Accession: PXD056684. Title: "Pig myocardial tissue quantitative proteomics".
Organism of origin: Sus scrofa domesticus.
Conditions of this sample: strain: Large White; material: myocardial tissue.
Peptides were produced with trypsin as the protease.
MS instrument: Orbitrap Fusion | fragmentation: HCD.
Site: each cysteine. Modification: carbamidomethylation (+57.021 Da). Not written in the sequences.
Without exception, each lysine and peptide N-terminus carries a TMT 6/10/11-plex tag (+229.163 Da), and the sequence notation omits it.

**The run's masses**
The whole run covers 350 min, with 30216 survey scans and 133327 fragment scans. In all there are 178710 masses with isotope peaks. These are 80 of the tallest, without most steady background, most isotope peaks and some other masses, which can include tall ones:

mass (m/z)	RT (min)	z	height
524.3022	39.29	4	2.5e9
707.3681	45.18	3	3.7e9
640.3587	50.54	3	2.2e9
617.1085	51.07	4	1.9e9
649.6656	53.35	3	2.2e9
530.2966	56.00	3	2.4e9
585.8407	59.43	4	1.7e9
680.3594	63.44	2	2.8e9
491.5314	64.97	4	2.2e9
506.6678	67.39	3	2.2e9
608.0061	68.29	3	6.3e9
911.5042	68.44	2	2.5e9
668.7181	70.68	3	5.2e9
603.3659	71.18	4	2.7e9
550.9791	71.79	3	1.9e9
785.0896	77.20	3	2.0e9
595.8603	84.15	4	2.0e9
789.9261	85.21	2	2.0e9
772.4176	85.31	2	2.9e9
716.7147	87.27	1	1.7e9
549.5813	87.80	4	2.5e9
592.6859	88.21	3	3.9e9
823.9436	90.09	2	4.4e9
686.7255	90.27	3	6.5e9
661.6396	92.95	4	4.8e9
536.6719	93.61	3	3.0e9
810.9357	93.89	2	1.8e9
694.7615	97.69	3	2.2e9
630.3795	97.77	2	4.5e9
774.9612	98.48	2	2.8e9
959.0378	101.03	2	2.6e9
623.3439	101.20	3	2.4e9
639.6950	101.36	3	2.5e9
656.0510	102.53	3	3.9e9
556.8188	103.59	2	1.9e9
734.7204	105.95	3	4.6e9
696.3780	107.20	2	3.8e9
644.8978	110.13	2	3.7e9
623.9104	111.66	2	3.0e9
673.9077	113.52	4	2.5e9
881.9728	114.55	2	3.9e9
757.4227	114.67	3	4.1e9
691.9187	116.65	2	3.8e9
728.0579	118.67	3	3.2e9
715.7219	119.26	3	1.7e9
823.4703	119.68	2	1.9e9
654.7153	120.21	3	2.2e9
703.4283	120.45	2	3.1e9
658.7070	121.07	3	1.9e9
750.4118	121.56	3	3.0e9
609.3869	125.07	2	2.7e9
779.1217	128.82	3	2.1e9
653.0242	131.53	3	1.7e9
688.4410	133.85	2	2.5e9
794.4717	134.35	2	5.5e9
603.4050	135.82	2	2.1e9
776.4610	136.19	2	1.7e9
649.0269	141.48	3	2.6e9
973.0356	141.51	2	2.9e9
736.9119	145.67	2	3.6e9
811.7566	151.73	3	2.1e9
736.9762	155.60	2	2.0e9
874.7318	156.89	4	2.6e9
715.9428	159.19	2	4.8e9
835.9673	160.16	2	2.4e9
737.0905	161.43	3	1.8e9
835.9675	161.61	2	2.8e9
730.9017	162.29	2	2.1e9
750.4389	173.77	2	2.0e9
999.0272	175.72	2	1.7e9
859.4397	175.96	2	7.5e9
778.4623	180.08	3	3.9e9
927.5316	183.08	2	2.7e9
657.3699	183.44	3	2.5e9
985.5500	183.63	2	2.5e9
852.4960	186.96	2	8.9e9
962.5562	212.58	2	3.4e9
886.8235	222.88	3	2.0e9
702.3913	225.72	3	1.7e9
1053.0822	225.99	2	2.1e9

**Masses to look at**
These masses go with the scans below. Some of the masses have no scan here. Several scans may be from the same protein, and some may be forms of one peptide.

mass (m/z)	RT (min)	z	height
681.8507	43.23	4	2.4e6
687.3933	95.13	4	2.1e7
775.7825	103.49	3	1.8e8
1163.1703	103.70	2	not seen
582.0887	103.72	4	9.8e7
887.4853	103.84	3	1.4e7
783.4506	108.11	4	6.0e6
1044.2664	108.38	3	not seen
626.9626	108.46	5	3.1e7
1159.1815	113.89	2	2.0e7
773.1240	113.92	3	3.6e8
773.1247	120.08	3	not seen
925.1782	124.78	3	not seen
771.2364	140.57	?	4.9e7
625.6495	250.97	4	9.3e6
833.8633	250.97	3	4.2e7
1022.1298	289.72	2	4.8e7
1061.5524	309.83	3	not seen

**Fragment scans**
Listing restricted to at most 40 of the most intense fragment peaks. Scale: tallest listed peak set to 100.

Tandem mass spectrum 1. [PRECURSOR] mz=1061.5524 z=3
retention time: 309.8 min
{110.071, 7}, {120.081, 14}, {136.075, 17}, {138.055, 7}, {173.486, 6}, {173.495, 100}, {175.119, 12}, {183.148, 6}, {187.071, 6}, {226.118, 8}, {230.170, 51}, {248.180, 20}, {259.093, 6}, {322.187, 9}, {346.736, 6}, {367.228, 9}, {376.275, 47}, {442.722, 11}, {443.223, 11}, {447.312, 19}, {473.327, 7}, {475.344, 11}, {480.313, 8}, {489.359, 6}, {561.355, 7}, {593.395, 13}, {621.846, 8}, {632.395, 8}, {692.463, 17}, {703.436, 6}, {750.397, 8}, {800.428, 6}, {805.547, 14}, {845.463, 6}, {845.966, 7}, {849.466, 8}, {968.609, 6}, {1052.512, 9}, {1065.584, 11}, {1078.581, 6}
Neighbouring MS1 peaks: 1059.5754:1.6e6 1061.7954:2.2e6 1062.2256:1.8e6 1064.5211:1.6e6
First choice: HILVLYNCQ[Deamidated]LDMTGEVSFQAANAK picked at isotope +1 - 0.70; else HILVLYN[Deamidated]CQLDMTGEVSFQAANAK picked at isotope +1 - 0.15; else something else - 0.15
Source protein: Titin (A0A8D1CN76)
Interpreted peaks, taking the likeliest candidate: y1 at 376.28, y2 at 447.31, y3 at 561.36, y4 at 632.40, y8 at 1065.58, b1 at 367.23, b2 at 480.31, b3 at 593.40, b4 at 692.46, b4++ at 346.74, b5 at 805.55, b6 at 968.61, b8++ at 621.85, b11++ at 800.43, GE internal at 187.07, H immonium at 110.07, F immonium at 120.08, Y immonium at 136.08, whole tag at 230.17

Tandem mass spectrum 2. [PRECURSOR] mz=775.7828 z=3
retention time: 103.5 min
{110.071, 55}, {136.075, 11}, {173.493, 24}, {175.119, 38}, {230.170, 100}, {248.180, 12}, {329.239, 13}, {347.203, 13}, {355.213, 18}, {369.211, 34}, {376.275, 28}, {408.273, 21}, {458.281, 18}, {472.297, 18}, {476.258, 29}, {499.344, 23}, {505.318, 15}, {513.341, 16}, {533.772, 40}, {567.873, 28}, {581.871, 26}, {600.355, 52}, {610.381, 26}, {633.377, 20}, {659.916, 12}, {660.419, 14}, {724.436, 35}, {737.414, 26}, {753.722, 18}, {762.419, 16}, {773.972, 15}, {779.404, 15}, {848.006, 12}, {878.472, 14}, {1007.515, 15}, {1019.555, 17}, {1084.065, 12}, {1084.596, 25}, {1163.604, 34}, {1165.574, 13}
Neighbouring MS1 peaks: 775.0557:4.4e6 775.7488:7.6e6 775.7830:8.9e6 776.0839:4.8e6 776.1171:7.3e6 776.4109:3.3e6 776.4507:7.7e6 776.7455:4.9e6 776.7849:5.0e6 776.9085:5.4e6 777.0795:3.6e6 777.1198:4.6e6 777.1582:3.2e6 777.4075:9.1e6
First choice: VEKPLHGVEVFVGETAR - 0.99
Source protein: Titin (A0A8D1CN76)
Interpreted peaks: y1 at 175.12, y3 at 347.20, y7 at 779.40, y8 at 878.47, y9 at 1007.52, y11 at 1163.60, b1 at 329.24, b2 at 458.28, b3++ at 408.27, b5++ at 513.34, b6++ at 581.87, b7++ at 610.38, b8++ at 659.92, b9++ at 724.44, b10++ at 773.97, H immonium at 110.07, whole tag at 230.17, b8++ iso1 at 660.42

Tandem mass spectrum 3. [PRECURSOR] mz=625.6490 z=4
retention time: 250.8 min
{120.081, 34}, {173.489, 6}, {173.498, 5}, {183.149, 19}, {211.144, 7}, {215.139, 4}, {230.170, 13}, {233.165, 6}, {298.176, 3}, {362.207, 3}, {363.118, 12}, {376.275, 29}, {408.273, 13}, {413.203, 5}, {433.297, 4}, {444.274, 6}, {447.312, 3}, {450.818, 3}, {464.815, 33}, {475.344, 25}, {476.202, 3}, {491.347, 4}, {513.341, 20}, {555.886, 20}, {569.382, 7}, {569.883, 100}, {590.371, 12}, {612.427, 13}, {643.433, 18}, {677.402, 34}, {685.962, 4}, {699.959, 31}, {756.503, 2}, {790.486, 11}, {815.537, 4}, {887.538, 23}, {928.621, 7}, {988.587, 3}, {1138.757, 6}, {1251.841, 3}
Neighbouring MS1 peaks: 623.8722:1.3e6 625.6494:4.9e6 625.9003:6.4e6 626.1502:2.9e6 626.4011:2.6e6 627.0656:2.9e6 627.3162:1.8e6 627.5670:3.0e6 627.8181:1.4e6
First choice: VKELPLIFITPLSDVK - 0.99
Source protein: Titin (A0A8D1CN76)
Interpreted peaks: y1 at 376.28, y2 at 475.34, y3 at 590.37, y4 at 677.40, y5 at 790.49, y6 at 887.54, y6++ at 444.27, y7 at 988.59, b3 at 815.54, b3++ at 408.27, b4 at 928.62, b4++ at 464.82, b5++ at 513.34, b6 at 1138.76, b6++ at 569.88, b7 at 1251.84, b8++ at 699.96, b9++ at 756.50, LP-CO internal at 183.15, LP internal at 211.14, IT internal at 215.14, PLS internal at 298.18, FIT internal at 362.21, PLSD internal at 413.20, F immonium at 120.08, whole tag at 230.17

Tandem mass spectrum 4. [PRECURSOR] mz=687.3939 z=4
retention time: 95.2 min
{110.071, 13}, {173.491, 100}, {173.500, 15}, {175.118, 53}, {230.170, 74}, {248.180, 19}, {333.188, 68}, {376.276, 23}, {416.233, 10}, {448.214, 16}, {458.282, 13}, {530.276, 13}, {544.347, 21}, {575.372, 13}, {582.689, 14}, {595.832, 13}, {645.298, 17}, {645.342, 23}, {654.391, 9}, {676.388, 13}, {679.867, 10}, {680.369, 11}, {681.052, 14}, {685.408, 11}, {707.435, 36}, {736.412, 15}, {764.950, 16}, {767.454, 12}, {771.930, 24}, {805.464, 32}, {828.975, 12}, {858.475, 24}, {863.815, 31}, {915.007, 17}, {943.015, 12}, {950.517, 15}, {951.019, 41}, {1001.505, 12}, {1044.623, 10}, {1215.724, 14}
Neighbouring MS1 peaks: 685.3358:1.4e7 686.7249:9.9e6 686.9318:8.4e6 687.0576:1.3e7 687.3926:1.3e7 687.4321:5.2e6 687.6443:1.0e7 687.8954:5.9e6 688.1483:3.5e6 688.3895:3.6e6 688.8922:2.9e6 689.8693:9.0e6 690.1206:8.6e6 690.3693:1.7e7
First choice: GTQEIAGDDKIELIKDGTR - 0.99
Source protein: Titin (A0A8D1CN76)
Interpreted peaks: y1 at 175.12, y3 at 333.19, y4 at 448.21, y5 at 805.46, y10+++ at 544.35, y11+++ at 582.69, b4 at 645.34, b8 at 1001.51, b12++ at 858.48, b13++ at 915.01, whole tag at 230.17

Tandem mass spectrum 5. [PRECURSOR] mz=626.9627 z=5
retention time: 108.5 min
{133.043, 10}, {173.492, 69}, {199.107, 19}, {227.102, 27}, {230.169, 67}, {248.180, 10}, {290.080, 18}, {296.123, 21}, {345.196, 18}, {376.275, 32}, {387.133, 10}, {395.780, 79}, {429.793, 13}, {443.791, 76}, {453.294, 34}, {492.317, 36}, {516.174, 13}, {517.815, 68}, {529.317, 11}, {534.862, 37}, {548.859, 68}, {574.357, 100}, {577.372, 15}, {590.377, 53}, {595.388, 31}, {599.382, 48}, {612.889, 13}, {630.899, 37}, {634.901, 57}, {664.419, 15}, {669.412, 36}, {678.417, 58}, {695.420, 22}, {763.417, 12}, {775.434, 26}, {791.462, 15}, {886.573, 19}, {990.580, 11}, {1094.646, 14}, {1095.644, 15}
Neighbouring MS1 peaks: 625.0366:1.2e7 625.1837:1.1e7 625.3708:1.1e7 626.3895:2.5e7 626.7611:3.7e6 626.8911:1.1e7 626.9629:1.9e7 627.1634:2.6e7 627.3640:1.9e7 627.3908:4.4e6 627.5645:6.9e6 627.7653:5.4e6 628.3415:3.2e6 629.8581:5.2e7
First choice: LKGEPLTASPECEIIEDGKK - 0.99
Source protein: Titin (A0A8D1CN76)
Interpreted peaks: y1 at 376.28, y3++ at 395.78, y4++ at 453.29, y5++ at 517.82, y6++ at 574.36, y7++ at 630.90, y8++ at 695.42, y9++ at 775.43, b4 at 886.57, b4++ at 443.79, b5++ at 492.32, b6++ at 548.86, b7++ at 599.38, b8++ at 634.90, b9++ at 678.42, b11++ at 791.46, b7-H2O++ at 590.38, b9-H2O++ at 669.41, EP-CO internal at 199.11, EP internal at 227.10, EC internal at 290.08, PEC internal at 387.13, PECE internal at 516.17, C(cam) immonium at 133.04, whole tag at 230.17

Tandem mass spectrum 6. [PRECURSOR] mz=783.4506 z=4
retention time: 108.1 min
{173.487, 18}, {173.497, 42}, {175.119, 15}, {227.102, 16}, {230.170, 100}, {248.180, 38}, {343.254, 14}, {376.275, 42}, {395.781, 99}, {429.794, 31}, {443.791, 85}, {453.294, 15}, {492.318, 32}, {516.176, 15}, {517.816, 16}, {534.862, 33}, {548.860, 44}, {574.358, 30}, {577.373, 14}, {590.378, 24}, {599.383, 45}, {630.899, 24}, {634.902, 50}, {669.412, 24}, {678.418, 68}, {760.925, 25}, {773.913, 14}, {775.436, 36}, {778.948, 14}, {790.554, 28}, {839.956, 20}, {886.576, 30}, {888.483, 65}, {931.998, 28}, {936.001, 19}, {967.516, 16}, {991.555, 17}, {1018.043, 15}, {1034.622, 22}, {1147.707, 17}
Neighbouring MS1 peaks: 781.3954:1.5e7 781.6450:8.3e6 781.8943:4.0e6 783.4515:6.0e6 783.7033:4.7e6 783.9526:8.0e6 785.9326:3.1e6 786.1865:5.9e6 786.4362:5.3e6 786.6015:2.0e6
Same neutral mass as scan 5, at another charge and at about the same time. Recurring here: that scan's b9++, y1, y3++, y4++, y5++, y6++, y7++ and y9++.
First choice: LKGEPLTASPECEIIEDGKK - 0.99
Source protein: Titin (A0A8D1CN76)
Interpreted peaks: y1 at 376.28, y3 at 790.55, y3++ at 395.78, y4++ at 453.29, y5 at 1034.62, y5++ at 517.82, y6 at 1147.71, y6++ at 574.36, y7++ at 630.90, y9++ at 775.44, y10++ at 839.96, y11++ at 888.48, y12++ at 932.00, y13++ at 967.52, y14++ at 1018.04, b1 at 343.25, b4 at 886.58, b4++ at 443.79, b5++ at 492.32, b6++ at 548.86, b7++ at 599.38, b8++ at 634.90, b9++ at 678.42, b13++ at 936.00, b7-H2O++ at 590.38, b9-H2O++ at 669.41, precursor-H2O++++ at 778.95, EP internal at 227.10, PECE internal at 516.18, whole tag at 230.17

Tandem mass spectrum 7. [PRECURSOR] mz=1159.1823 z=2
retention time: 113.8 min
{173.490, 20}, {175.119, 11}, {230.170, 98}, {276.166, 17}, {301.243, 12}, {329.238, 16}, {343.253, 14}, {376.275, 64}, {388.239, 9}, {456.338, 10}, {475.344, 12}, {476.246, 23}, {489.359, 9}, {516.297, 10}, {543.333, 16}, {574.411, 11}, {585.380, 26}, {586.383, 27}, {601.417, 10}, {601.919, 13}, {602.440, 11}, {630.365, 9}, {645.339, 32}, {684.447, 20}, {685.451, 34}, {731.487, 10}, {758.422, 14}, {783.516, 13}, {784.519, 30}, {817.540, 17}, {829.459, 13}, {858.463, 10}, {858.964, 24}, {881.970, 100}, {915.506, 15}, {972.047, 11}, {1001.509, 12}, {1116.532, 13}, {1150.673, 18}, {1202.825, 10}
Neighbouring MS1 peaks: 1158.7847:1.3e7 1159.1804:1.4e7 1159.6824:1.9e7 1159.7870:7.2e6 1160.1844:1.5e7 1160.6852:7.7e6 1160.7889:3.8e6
Compared with scan 4, this peptide measures about 429.20 Da lighter. Shared peaks include scan 4's b4, b8 and b12++. Moved by the same mass: scan 4's y5 to 376.28 (y1 here).
First choice: GTQEIAGDDKIELIK - 0.99
Source protein: Titin (A0A8D1CN76)
Interpreted peaks: y1 at 376.28, y2 at 489.36, y3 at 602.44, y4 at 731.49, b2 at 388.24, b3 at 516.30, b4 at 645.34, b5 at 758.42, b6 at 829.46, b8 at 1001.51, b9 at 1116.53, b12++ at 858.46, precursor-NH3++ at 1150.67, whole tag at 230.17

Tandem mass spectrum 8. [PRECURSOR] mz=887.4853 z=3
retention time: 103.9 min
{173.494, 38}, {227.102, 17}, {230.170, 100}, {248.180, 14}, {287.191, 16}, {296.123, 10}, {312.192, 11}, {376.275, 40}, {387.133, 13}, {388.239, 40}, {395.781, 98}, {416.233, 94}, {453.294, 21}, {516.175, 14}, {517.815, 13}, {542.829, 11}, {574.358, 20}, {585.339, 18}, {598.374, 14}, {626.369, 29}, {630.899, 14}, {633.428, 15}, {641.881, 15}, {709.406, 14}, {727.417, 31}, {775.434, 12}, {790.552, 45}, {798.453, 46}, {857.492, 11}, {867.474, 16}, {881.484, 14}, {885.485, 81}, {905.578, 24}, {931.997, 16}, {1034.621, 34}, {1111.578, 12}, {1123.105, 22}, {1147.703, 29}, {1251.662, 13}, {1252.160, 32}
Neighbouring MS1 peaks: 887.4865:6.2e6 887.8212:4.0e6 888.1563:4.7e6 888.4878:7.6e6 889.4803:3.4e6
Against scan 6, the neutral mass is about 470.34 Da lighter. Shared peaks include that scan's y4++, y5, y5++, y6, y6++, y7++, y9++ and y12++. Shifted by that mass: that scan's b4 to 416.23 (b2 here).
First choice: GEPLTASPECEIIEDGKK - 0.99
Source protein: Titin (A0A8D1CN76)
Interpreted peaks: y1 at 376.28, y3 at 790.55, y3++ at 395.78, y4 at 905.58, y4++ at 453.29, y5 at 1034.62, y5++ at 517.82, y6 at 1147.70, y6++ at 574.36, y7++ at 630.90, y9++ at 775.43, y12++ at 932.00, y16++ at 1123.11, b1 at 287.19, b2 at 416.23, b4 at 626.37, b5 at 727.42, b6 at 798.45, b7 at 885.49, b9 at 1111.58, b5-H2O at 709.41, b7-H2O at 867.47, a2 at 388.24, a4 at 598.37, a7 at 857.49, precursor-H2O+++ at 881.48, EP internal at 227.10, PLT internal at 312.19, PEC internal at 387.13, PECE internal at 516.18, whole tag at 230.17

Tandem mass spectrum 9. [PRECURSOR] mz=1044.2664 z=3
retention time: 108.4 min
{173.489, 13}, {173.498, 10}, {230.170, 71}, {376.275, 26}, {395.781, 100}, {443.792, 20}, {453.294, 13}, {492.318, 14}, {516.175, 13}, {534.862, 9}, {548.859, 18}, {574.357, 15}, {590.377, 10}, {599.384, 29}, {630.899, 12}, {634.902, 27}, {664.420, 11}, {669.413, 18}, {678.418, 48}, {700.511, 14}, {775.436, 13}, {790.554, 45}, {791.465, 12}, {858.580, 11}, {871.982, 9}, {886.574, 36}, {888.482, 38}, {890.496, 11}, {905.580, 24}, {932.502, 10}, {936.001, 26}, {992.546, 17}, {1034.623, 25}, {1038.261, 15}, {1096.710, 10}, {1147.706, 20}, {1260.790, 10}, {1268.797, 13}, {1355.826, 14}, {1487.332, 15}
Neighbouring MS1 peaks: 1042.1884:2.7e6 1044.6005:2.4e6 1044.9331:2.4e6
Same neutral mass as scan 5, in a different charge state and at about the same time. Recurring here: scan 5's b9++, b11++, y1, y3++, y4++, y6++, y7++ and y9++.
First choice: LKGEPLTASPECEIIEDGKK - 0.99
Source protein: Titin (A0A8D1CN76)
Interpreted peaks: y1 at 376.28, y3 at 790.55, y3++ at 395.78, y4 at 905.58, y4++ at 453.29, y5 at 1034.62, y6 at 1147.71, y6++ at 574.36, y7 at 1260.79, y7++ at 630.90, y9++ at 775.44, y11++ at 888.48, b2 at 700.51, b4 at 886.57, b4++ at 443.79, b5++ at 492.32, b6 at 1096.71, b6++ at 548.86, b7++ at 599.38, b8 at 1268.80, b8++ at 634.90, b9 at 1355.83, b9++ at 678.42, b11++ at 791.47, b13++ at 936.00, b14++ at 992.55, b7-H2O++ at 590.38, b9-H2O++ at 669.41, a4 at 858.58, precursor-H2O+++ at 1038.26, PECE internal at 516.18, whole tag at 230.17

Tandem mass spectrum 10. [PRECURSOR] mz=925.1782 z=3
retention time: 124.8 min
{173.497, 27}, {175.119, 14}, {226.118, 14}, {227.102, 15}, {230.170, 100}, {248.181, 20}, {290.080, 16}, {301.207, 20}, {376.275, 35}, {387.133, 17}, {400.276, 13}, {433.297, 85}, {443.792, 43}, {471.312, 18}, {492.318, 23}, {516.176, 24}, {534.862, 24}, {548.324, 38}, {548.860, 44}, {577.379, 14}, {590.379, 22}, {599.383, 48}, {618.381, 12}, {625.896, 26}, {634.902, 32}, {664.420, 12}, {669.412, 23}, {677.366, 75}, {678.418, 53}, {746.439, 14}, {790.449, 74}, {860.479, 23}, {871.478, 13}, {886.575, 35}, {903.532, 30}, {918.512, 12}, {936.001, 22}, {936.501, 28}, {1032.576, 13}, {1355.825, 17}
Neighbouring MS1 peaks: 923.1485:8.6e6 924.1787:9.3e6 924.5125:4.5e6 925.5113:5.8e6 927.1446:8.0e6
Relative to scan 6, this peptide measures about 357.26 Da lighter. Shared peaks include that scan's b4++, b5++, b6++, b7++, b8++, b9++, b13++ and y1. Shifted by that mass: that scan's y3 to 433.30 (y2 here), y5 to 677.37 (y4 here), y6 to 790.45 (y5 here).
First choice: LKGEPLTASPECEIIEDGK - 0.99
Source protein: Titin (A0A8D1CN76)
Interpreted peaks: y1 at 376.28, y2 at 433.30, y3 at 548.32, y4 at 677.37, y5 at 790.45, y6 at 903.53, y7 at 1032.58, b4 at 886.58, b4++ at 443.79, b5++ at 492.32, b6++ at 548.86, b7++ at 599.38, b8++ at 634.90, b9 at 1355.83, b9++ at 678.42, b12++ at 871.48, b13++ at 936.00, b7-H2O++ at 590.38, b8-H2O++ at 625.90, b9-H2O++ at 669.41, EP internal at 227.10, EC internal at 290.08, PEC internal at 387.13, PECE internal at 516.18, whole tag at 230.17, b13++ iso1 at 936.50

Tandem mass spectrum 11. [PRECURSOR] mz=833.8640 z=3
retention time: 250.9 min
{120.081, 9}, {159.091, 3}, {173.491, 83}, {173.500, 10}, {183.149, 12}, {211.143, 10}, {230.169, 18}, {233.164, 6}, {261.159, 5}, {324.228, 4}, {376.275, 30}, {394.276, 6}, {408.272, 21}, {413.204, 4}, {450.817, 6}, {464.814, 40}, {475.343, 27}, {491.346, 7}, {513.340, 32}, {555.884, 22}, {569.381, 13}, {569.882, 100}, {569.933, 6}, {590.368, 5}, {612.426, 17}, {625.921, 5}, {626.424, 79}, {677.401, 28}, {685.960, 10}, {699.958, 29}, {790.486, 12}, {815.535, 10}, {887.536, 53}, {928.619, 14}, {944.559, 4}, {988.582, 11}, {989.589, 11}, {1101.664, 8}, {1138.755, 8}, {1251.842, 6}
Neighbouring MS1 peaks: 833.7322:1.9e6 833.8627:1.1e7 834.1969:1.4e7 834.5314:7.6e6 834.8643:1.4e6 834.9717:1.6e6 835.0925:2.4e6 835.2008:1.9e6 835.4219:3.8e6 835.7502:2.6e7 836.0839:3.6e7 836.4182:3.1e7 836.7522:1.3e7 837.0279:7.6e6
Same neutral mass as scan 3, in a different charge state and at about the same time. The peaks in common include that scan's b8++, y1, y2, y3, y4, y5, y6 and y7.
First choice: VKELPLIFITPLSDVK - 0.99
Source protein: Titin (A0A8D1CN76)
Interpreted peaks: y1 at 376.28, y2 at 475.34, y3 at 590.37, y4 at 677.40, y5 at 790.49, y6 at 887.54, y7 at 988.58, y8 at 1101.66, b3 at 815.54, b3++ at 408.27, b4 at 928.62, b4++ at 464.81, b5++ at 513.34, b6 at 1138.76, b6++ at 569.88, b7 at 1251.84, b7++ at 626.42, b8++ at 699.96, LP-CO internal at 183.15, LP internal at 211.14, IF-CO internal at 233.16, IF internal at 261.16, LPL internal at 324.23, PLSD internal at 413.20, F immonium at 120.08, whole tag at 230.17, y7 iso1 at 989.59

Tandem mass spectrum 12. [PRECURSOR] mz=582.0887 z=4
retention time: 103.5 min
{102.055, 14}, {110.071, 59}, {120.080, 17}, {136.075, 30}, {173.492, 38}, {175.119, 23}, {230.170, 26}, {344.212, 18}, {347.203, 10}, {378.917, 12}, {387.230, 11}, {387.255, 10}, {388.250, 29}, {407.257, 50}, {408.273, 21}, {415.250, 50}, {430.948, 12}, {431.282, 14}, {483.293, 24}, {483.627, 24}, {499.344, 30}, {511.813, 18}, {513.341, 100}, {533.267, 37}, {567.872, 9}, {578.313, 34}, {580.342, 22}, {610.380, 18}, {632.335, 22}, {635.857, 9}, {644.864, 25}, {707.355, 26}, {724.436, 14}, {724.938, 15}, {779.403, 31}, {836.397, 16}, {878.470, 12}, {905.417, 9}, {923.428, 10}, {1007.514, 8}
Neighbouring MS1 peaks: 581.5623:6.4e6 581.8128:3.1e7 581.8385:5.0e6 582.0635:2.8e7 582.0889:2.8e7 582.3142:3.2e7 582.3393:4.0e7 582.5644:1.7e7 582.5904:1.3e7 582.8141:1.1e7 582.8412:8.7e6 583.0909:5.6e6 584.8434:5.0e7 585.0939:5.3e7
Same neutral mass as scan 2, at another charge and at about the same time. Recurring here: that scan's b5++, b7++, b9++, y1, y3, y7, y8 and y9.
First choice: VEKPLHGVEVFVGETAR - 0.99
Source protein: Titin (A0A8D1CN76)
Interpreted peaks: y1 at 175.12, y3 at 347.20, y5 at 533.27, y6 at 632.34, y7 at 779.40, y8 at 878.47, y9 at 1007.51, b3++ at 408.27, b5++ at 513.34, b6+++ at 388.25, b7++ at 610.38, b7+++ at 407.26, b9++ at 724.44, b9+++ at 483.29, E immonium at 102.06, H immonium at 110.07, F immonium at 120.08, whole tag at 230.17, b9+++ iso1 at 483.63, b9++ iso1 at 724.94
Probable co-eluting peptide: NAYEESLEHLETFKR [z=4] - b2 at 415.25, b3 at 578.31, b4 at 707.36, b5 at 836.40, b6 at 923.43

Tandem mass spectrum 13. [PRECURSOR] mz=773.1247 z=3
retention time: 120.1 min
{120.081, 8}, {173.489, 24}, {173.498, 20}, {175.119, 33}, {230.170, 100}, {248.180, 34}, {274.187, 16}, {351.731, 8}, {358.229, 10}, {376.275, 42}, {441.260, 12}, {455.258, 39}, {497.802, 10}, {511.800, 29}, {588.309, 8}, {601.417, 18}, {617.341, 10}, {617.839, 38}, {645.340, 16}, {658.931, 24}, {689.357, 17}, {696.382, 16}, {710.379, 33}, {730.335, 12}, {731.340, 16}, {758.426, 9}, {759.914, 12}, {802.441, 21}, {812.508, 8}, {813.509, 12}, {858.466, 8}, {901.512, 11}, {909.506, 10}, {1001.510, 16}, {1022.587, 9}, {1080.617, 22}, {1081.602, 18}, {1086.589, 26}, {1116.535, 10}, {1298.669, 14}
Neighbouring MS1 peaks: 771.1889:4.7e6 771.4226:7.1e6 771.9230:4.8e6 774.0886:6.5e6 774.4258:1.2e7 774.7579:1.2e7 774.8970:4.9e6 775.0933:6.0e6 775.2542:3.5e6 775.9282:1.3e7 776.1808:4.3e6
The same neutral mass as scan 7, in a different charge state, but 6 min later. The peaks in common include that scan's b4, b5, b8, b9, b12++ and y1.
First choice: GTQEIAGDDKIELIK - 0.90
Source protein: Titin (A0A8D1CN76)
Interpreted peaks: y1 at 376.28, y6++ at 601.42, y7++ at 658.93, b4 at 645.34, b5 at 758.43, b8 at 1001.51, b9 at 1116.54, b12++ at 858.47, a4 at 617.34, whole tag at 230.17

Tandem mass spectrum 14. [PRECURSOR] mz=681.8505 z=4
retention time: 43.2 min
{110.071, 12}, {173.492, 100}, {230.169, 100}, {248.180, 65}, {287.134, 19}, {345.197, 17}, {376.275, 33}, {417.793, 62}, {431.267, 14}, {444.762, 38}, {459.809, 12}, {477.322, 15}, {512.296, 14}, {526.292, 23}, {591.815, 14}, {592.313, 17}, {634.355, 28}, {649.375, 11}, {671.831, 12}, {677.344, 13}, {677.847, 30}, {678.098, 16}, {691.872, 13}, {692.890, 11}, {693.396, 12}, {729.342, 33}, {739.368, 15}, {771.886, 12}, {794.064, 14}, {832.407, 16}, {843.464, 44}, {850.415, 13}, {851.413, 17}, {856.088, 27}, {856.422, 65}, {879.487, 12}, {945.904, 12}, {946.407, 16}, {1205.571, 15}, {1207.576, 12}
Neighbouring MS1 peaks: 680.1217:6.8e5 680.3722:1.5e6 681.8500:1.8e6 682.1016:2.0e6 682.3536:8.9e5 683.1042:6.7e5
First choice: DKGEYMCDCGTDKTK - 0.99
Source protein: Titin (A0A8D1CN76)
Interpreted peaks: y1 at 376.28, y2 at 477.32, y3++ at 417.79, y7++ at 634.36, y8++ at 691.87, y9++ at 771.89, y14+++ at 794.06, b1 at 345.20, b4++ at 444.76, b5++ at 526.29, b6++ at 591.82, b7++ at 671.83, b8++ at 729.34, b12++ at 945.90, precursor-H2O++++ at 677.34, whole tag at 230.17, b6++ iso1 at 592.31, b12++ iso1 at 946.41

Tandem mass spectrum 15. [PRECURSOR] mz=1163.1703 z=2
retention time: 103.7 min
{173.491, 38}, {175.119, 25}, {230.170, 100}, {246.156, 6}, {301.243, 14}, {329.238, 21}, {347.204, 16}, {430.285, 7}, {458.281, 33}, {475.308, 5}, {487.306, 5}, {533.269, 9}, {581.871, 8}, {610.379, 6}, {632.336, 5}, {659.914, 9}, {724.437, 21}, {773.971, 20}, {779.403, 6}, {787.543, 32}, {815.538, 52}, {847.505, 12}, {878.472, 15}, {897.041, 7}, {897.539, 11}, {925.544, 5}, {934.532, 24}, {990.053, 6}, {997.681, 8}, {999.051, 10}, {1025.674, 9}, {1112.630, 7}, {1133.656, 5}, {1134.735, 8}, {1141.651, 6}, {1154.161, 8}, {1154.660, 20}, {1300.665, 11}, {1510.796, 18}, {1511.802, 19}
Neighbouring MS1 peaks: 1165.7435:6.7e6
Same neutral mass as scan 12, at another charge and at about the same time. Shared peaks include that scan's b9++, y1, y3, y5, y6, y7 and y8.
First choice: VEKPLHGVEVFVGETAR - 0.99
Source protein: Titin (A0A8D1CN76)
Interpreted peaks: y1 at 175.12, y2 at 246.16, y3 at 347.20, y5 at 533.27, y6 at 632.34, y7 at 779.40, y8 at 878.47, y12 at 1300.67, y14 at 1510.80, y15++ at 934.53, y16++ at 999.05, b1 at 329.24, b2 at 458.28, b3 at 815.54, b5 at 1025.67, b8++ at 659.91, b9++ at 724.44, b10++ at 773.97, b11++ at 847.51, b12++ at 897.04, b13++ at 925.54, a1 at 301.24, a2 at 430.29, a3 at 787.54, a5 at 997.68, precursor-H2O++ at 1154.16, precursor-NH3++ at 1154.66, EK internal at 487.31, whole tag at 230.17, b12++ iso1 at 897.54, y14 iso1 at 1511.80

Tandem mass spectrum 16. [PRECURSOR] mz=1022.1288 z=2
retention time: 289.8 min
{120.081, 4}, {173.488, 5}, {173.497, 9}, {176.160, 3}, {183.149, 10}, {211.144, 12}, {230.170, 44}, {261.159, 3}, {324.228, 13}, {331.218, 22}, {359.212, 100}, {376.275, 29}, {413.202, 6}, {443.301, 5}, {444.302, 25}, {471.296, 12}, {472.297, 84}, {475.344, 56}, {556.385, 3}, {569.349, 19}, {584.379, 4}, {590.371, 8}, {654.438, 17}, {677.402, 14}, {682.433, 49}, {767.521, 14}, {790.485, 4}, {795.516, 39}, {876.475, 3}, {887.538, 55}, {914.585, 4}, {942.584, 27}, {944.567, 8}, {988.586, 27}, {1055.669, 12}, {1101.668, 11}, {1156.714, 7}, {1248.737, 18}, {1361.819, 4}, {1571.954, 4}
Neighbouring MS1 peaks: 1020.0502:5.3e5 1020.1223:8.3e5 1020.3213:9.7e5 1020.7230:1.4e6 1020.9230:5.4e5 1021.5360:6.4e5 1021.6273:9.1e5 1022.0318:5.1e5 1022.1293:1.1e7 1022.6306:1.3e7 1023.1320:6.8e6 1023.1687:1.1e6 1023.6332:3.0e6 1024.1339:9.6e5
Against scan 3, the neutral mass is about 456.32 Da lighter. Shared peaks include scan 3's y1, y2, y3, y4, y5, y6 and y7. Moved by the same mass: scan 3's b3 to 359.21 (b1 here), b4 to 472.30 (b2 here), b6 to 682.43 (b4 here), b7 to 795.52 (b5 here).
First choice: ELPLIFITPLSDVK - 0.99
Source protein: Titin (A0A8D1CN76)
Interpreted peaks: y1 at 376.28, y2 at 475.34, y3 at 590.37, y4 at 677.40, y5 at 790.49, y6 at 887.54, y7 at 988.59, y8 at 1101.67, y9 at 1248.74, y10 at 1361.82, y12 at 1571.95, b1 at 359.21, b2 at 472.30, b3 at 569.35, b4 at 682.43, b5 at 795.52, b6 at 942.58, b7 at 1055.67, b8 at 1156.71, a1 at 331.22, a2 at 444.30, a4 at 654.44, a5 at 767.52, a6 at 914.59, LP-CO internal at 183.15, LP internal at 211.14, IF internal at 261.16, LPL internal at 324.23, PLSD internal at 413.20, PLIF internal at 471.30, PLIFI internal at 584.38, F immonium at 120.08, whole tag at 230.17

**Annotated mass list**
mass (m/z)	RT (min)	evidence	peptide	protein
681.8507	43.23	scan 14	DKGEYMCDCGTDKTK	Titin (A0A8D1CN76)
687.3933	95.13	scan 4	GTQEIAGDDKIELIKDGTR	Titin (A0A8D1CN76)
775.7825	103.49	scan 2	VEKPLHGVEVFVGETAR	Titin (A0A8D1CN76)
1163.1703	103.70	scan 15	VEKPLHGVEVFVGETAR	Titin (A0A8D1CN76)
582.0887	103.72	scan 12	VEKPLHGVEVFVGETAR	Titin (A0A8D1CN76)
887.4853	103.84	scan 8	GEPLTASPECEIIEDGKK	Titin (A0A8D1CN76)
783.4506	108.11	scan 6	LKGEPLTASPECEIIEDGKK	Titin (A0A8D1CN76)
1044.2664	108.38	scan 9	LKGEPLTASPECEIIEDGKK	Titin (A0A8D1CN76)
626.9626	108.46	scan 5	LKGEPLTASPECEIIEDGKK	Titin (A0A8D1CN76)
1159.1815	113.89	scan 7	GTQEIAGDDKIELIK	Titin (A0A8D1CN76)
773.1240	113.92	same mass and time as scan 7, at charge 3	GTQEIAGDDKIELIK	Titin (A0A8D1CN76)
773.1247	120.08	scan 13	GTQEIAGDDKIELIK	Titin (A0A8D1CN76)
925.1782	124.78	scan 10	LKGEPLTASPECEIIEDGK	Titin (A0A8D1CN76)
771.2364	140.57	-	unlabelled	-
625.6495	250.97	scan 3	VKELPLIFITPLSDVK	Titin (A0A8D1CN76)
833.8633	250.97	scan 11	VKELPLIFITPLSDVK	Titin (A0A8D1CN76)
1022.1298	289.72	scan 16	ELPLIFITPLSDVK	Titin (A0A8D1CN76)
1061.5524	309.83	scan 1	HILVLYNCQ[Deamidated]LDMTGEVSFQAANAK picked at isotope +1 (uncertain)	Titin (A0A8D1CN76)

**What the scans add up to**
- Scans 1, 2, 3, 4, 5, 6, 7, 8, 9, 10, 11, 12, 13, 14, 15 and 16: 10 peptides of Titin (A0A8D1CN76). These scans cover residues 5324-5338, 5350-5366, 5382-5425, 5432-5447 and 5472-5490 of its 27023 residues.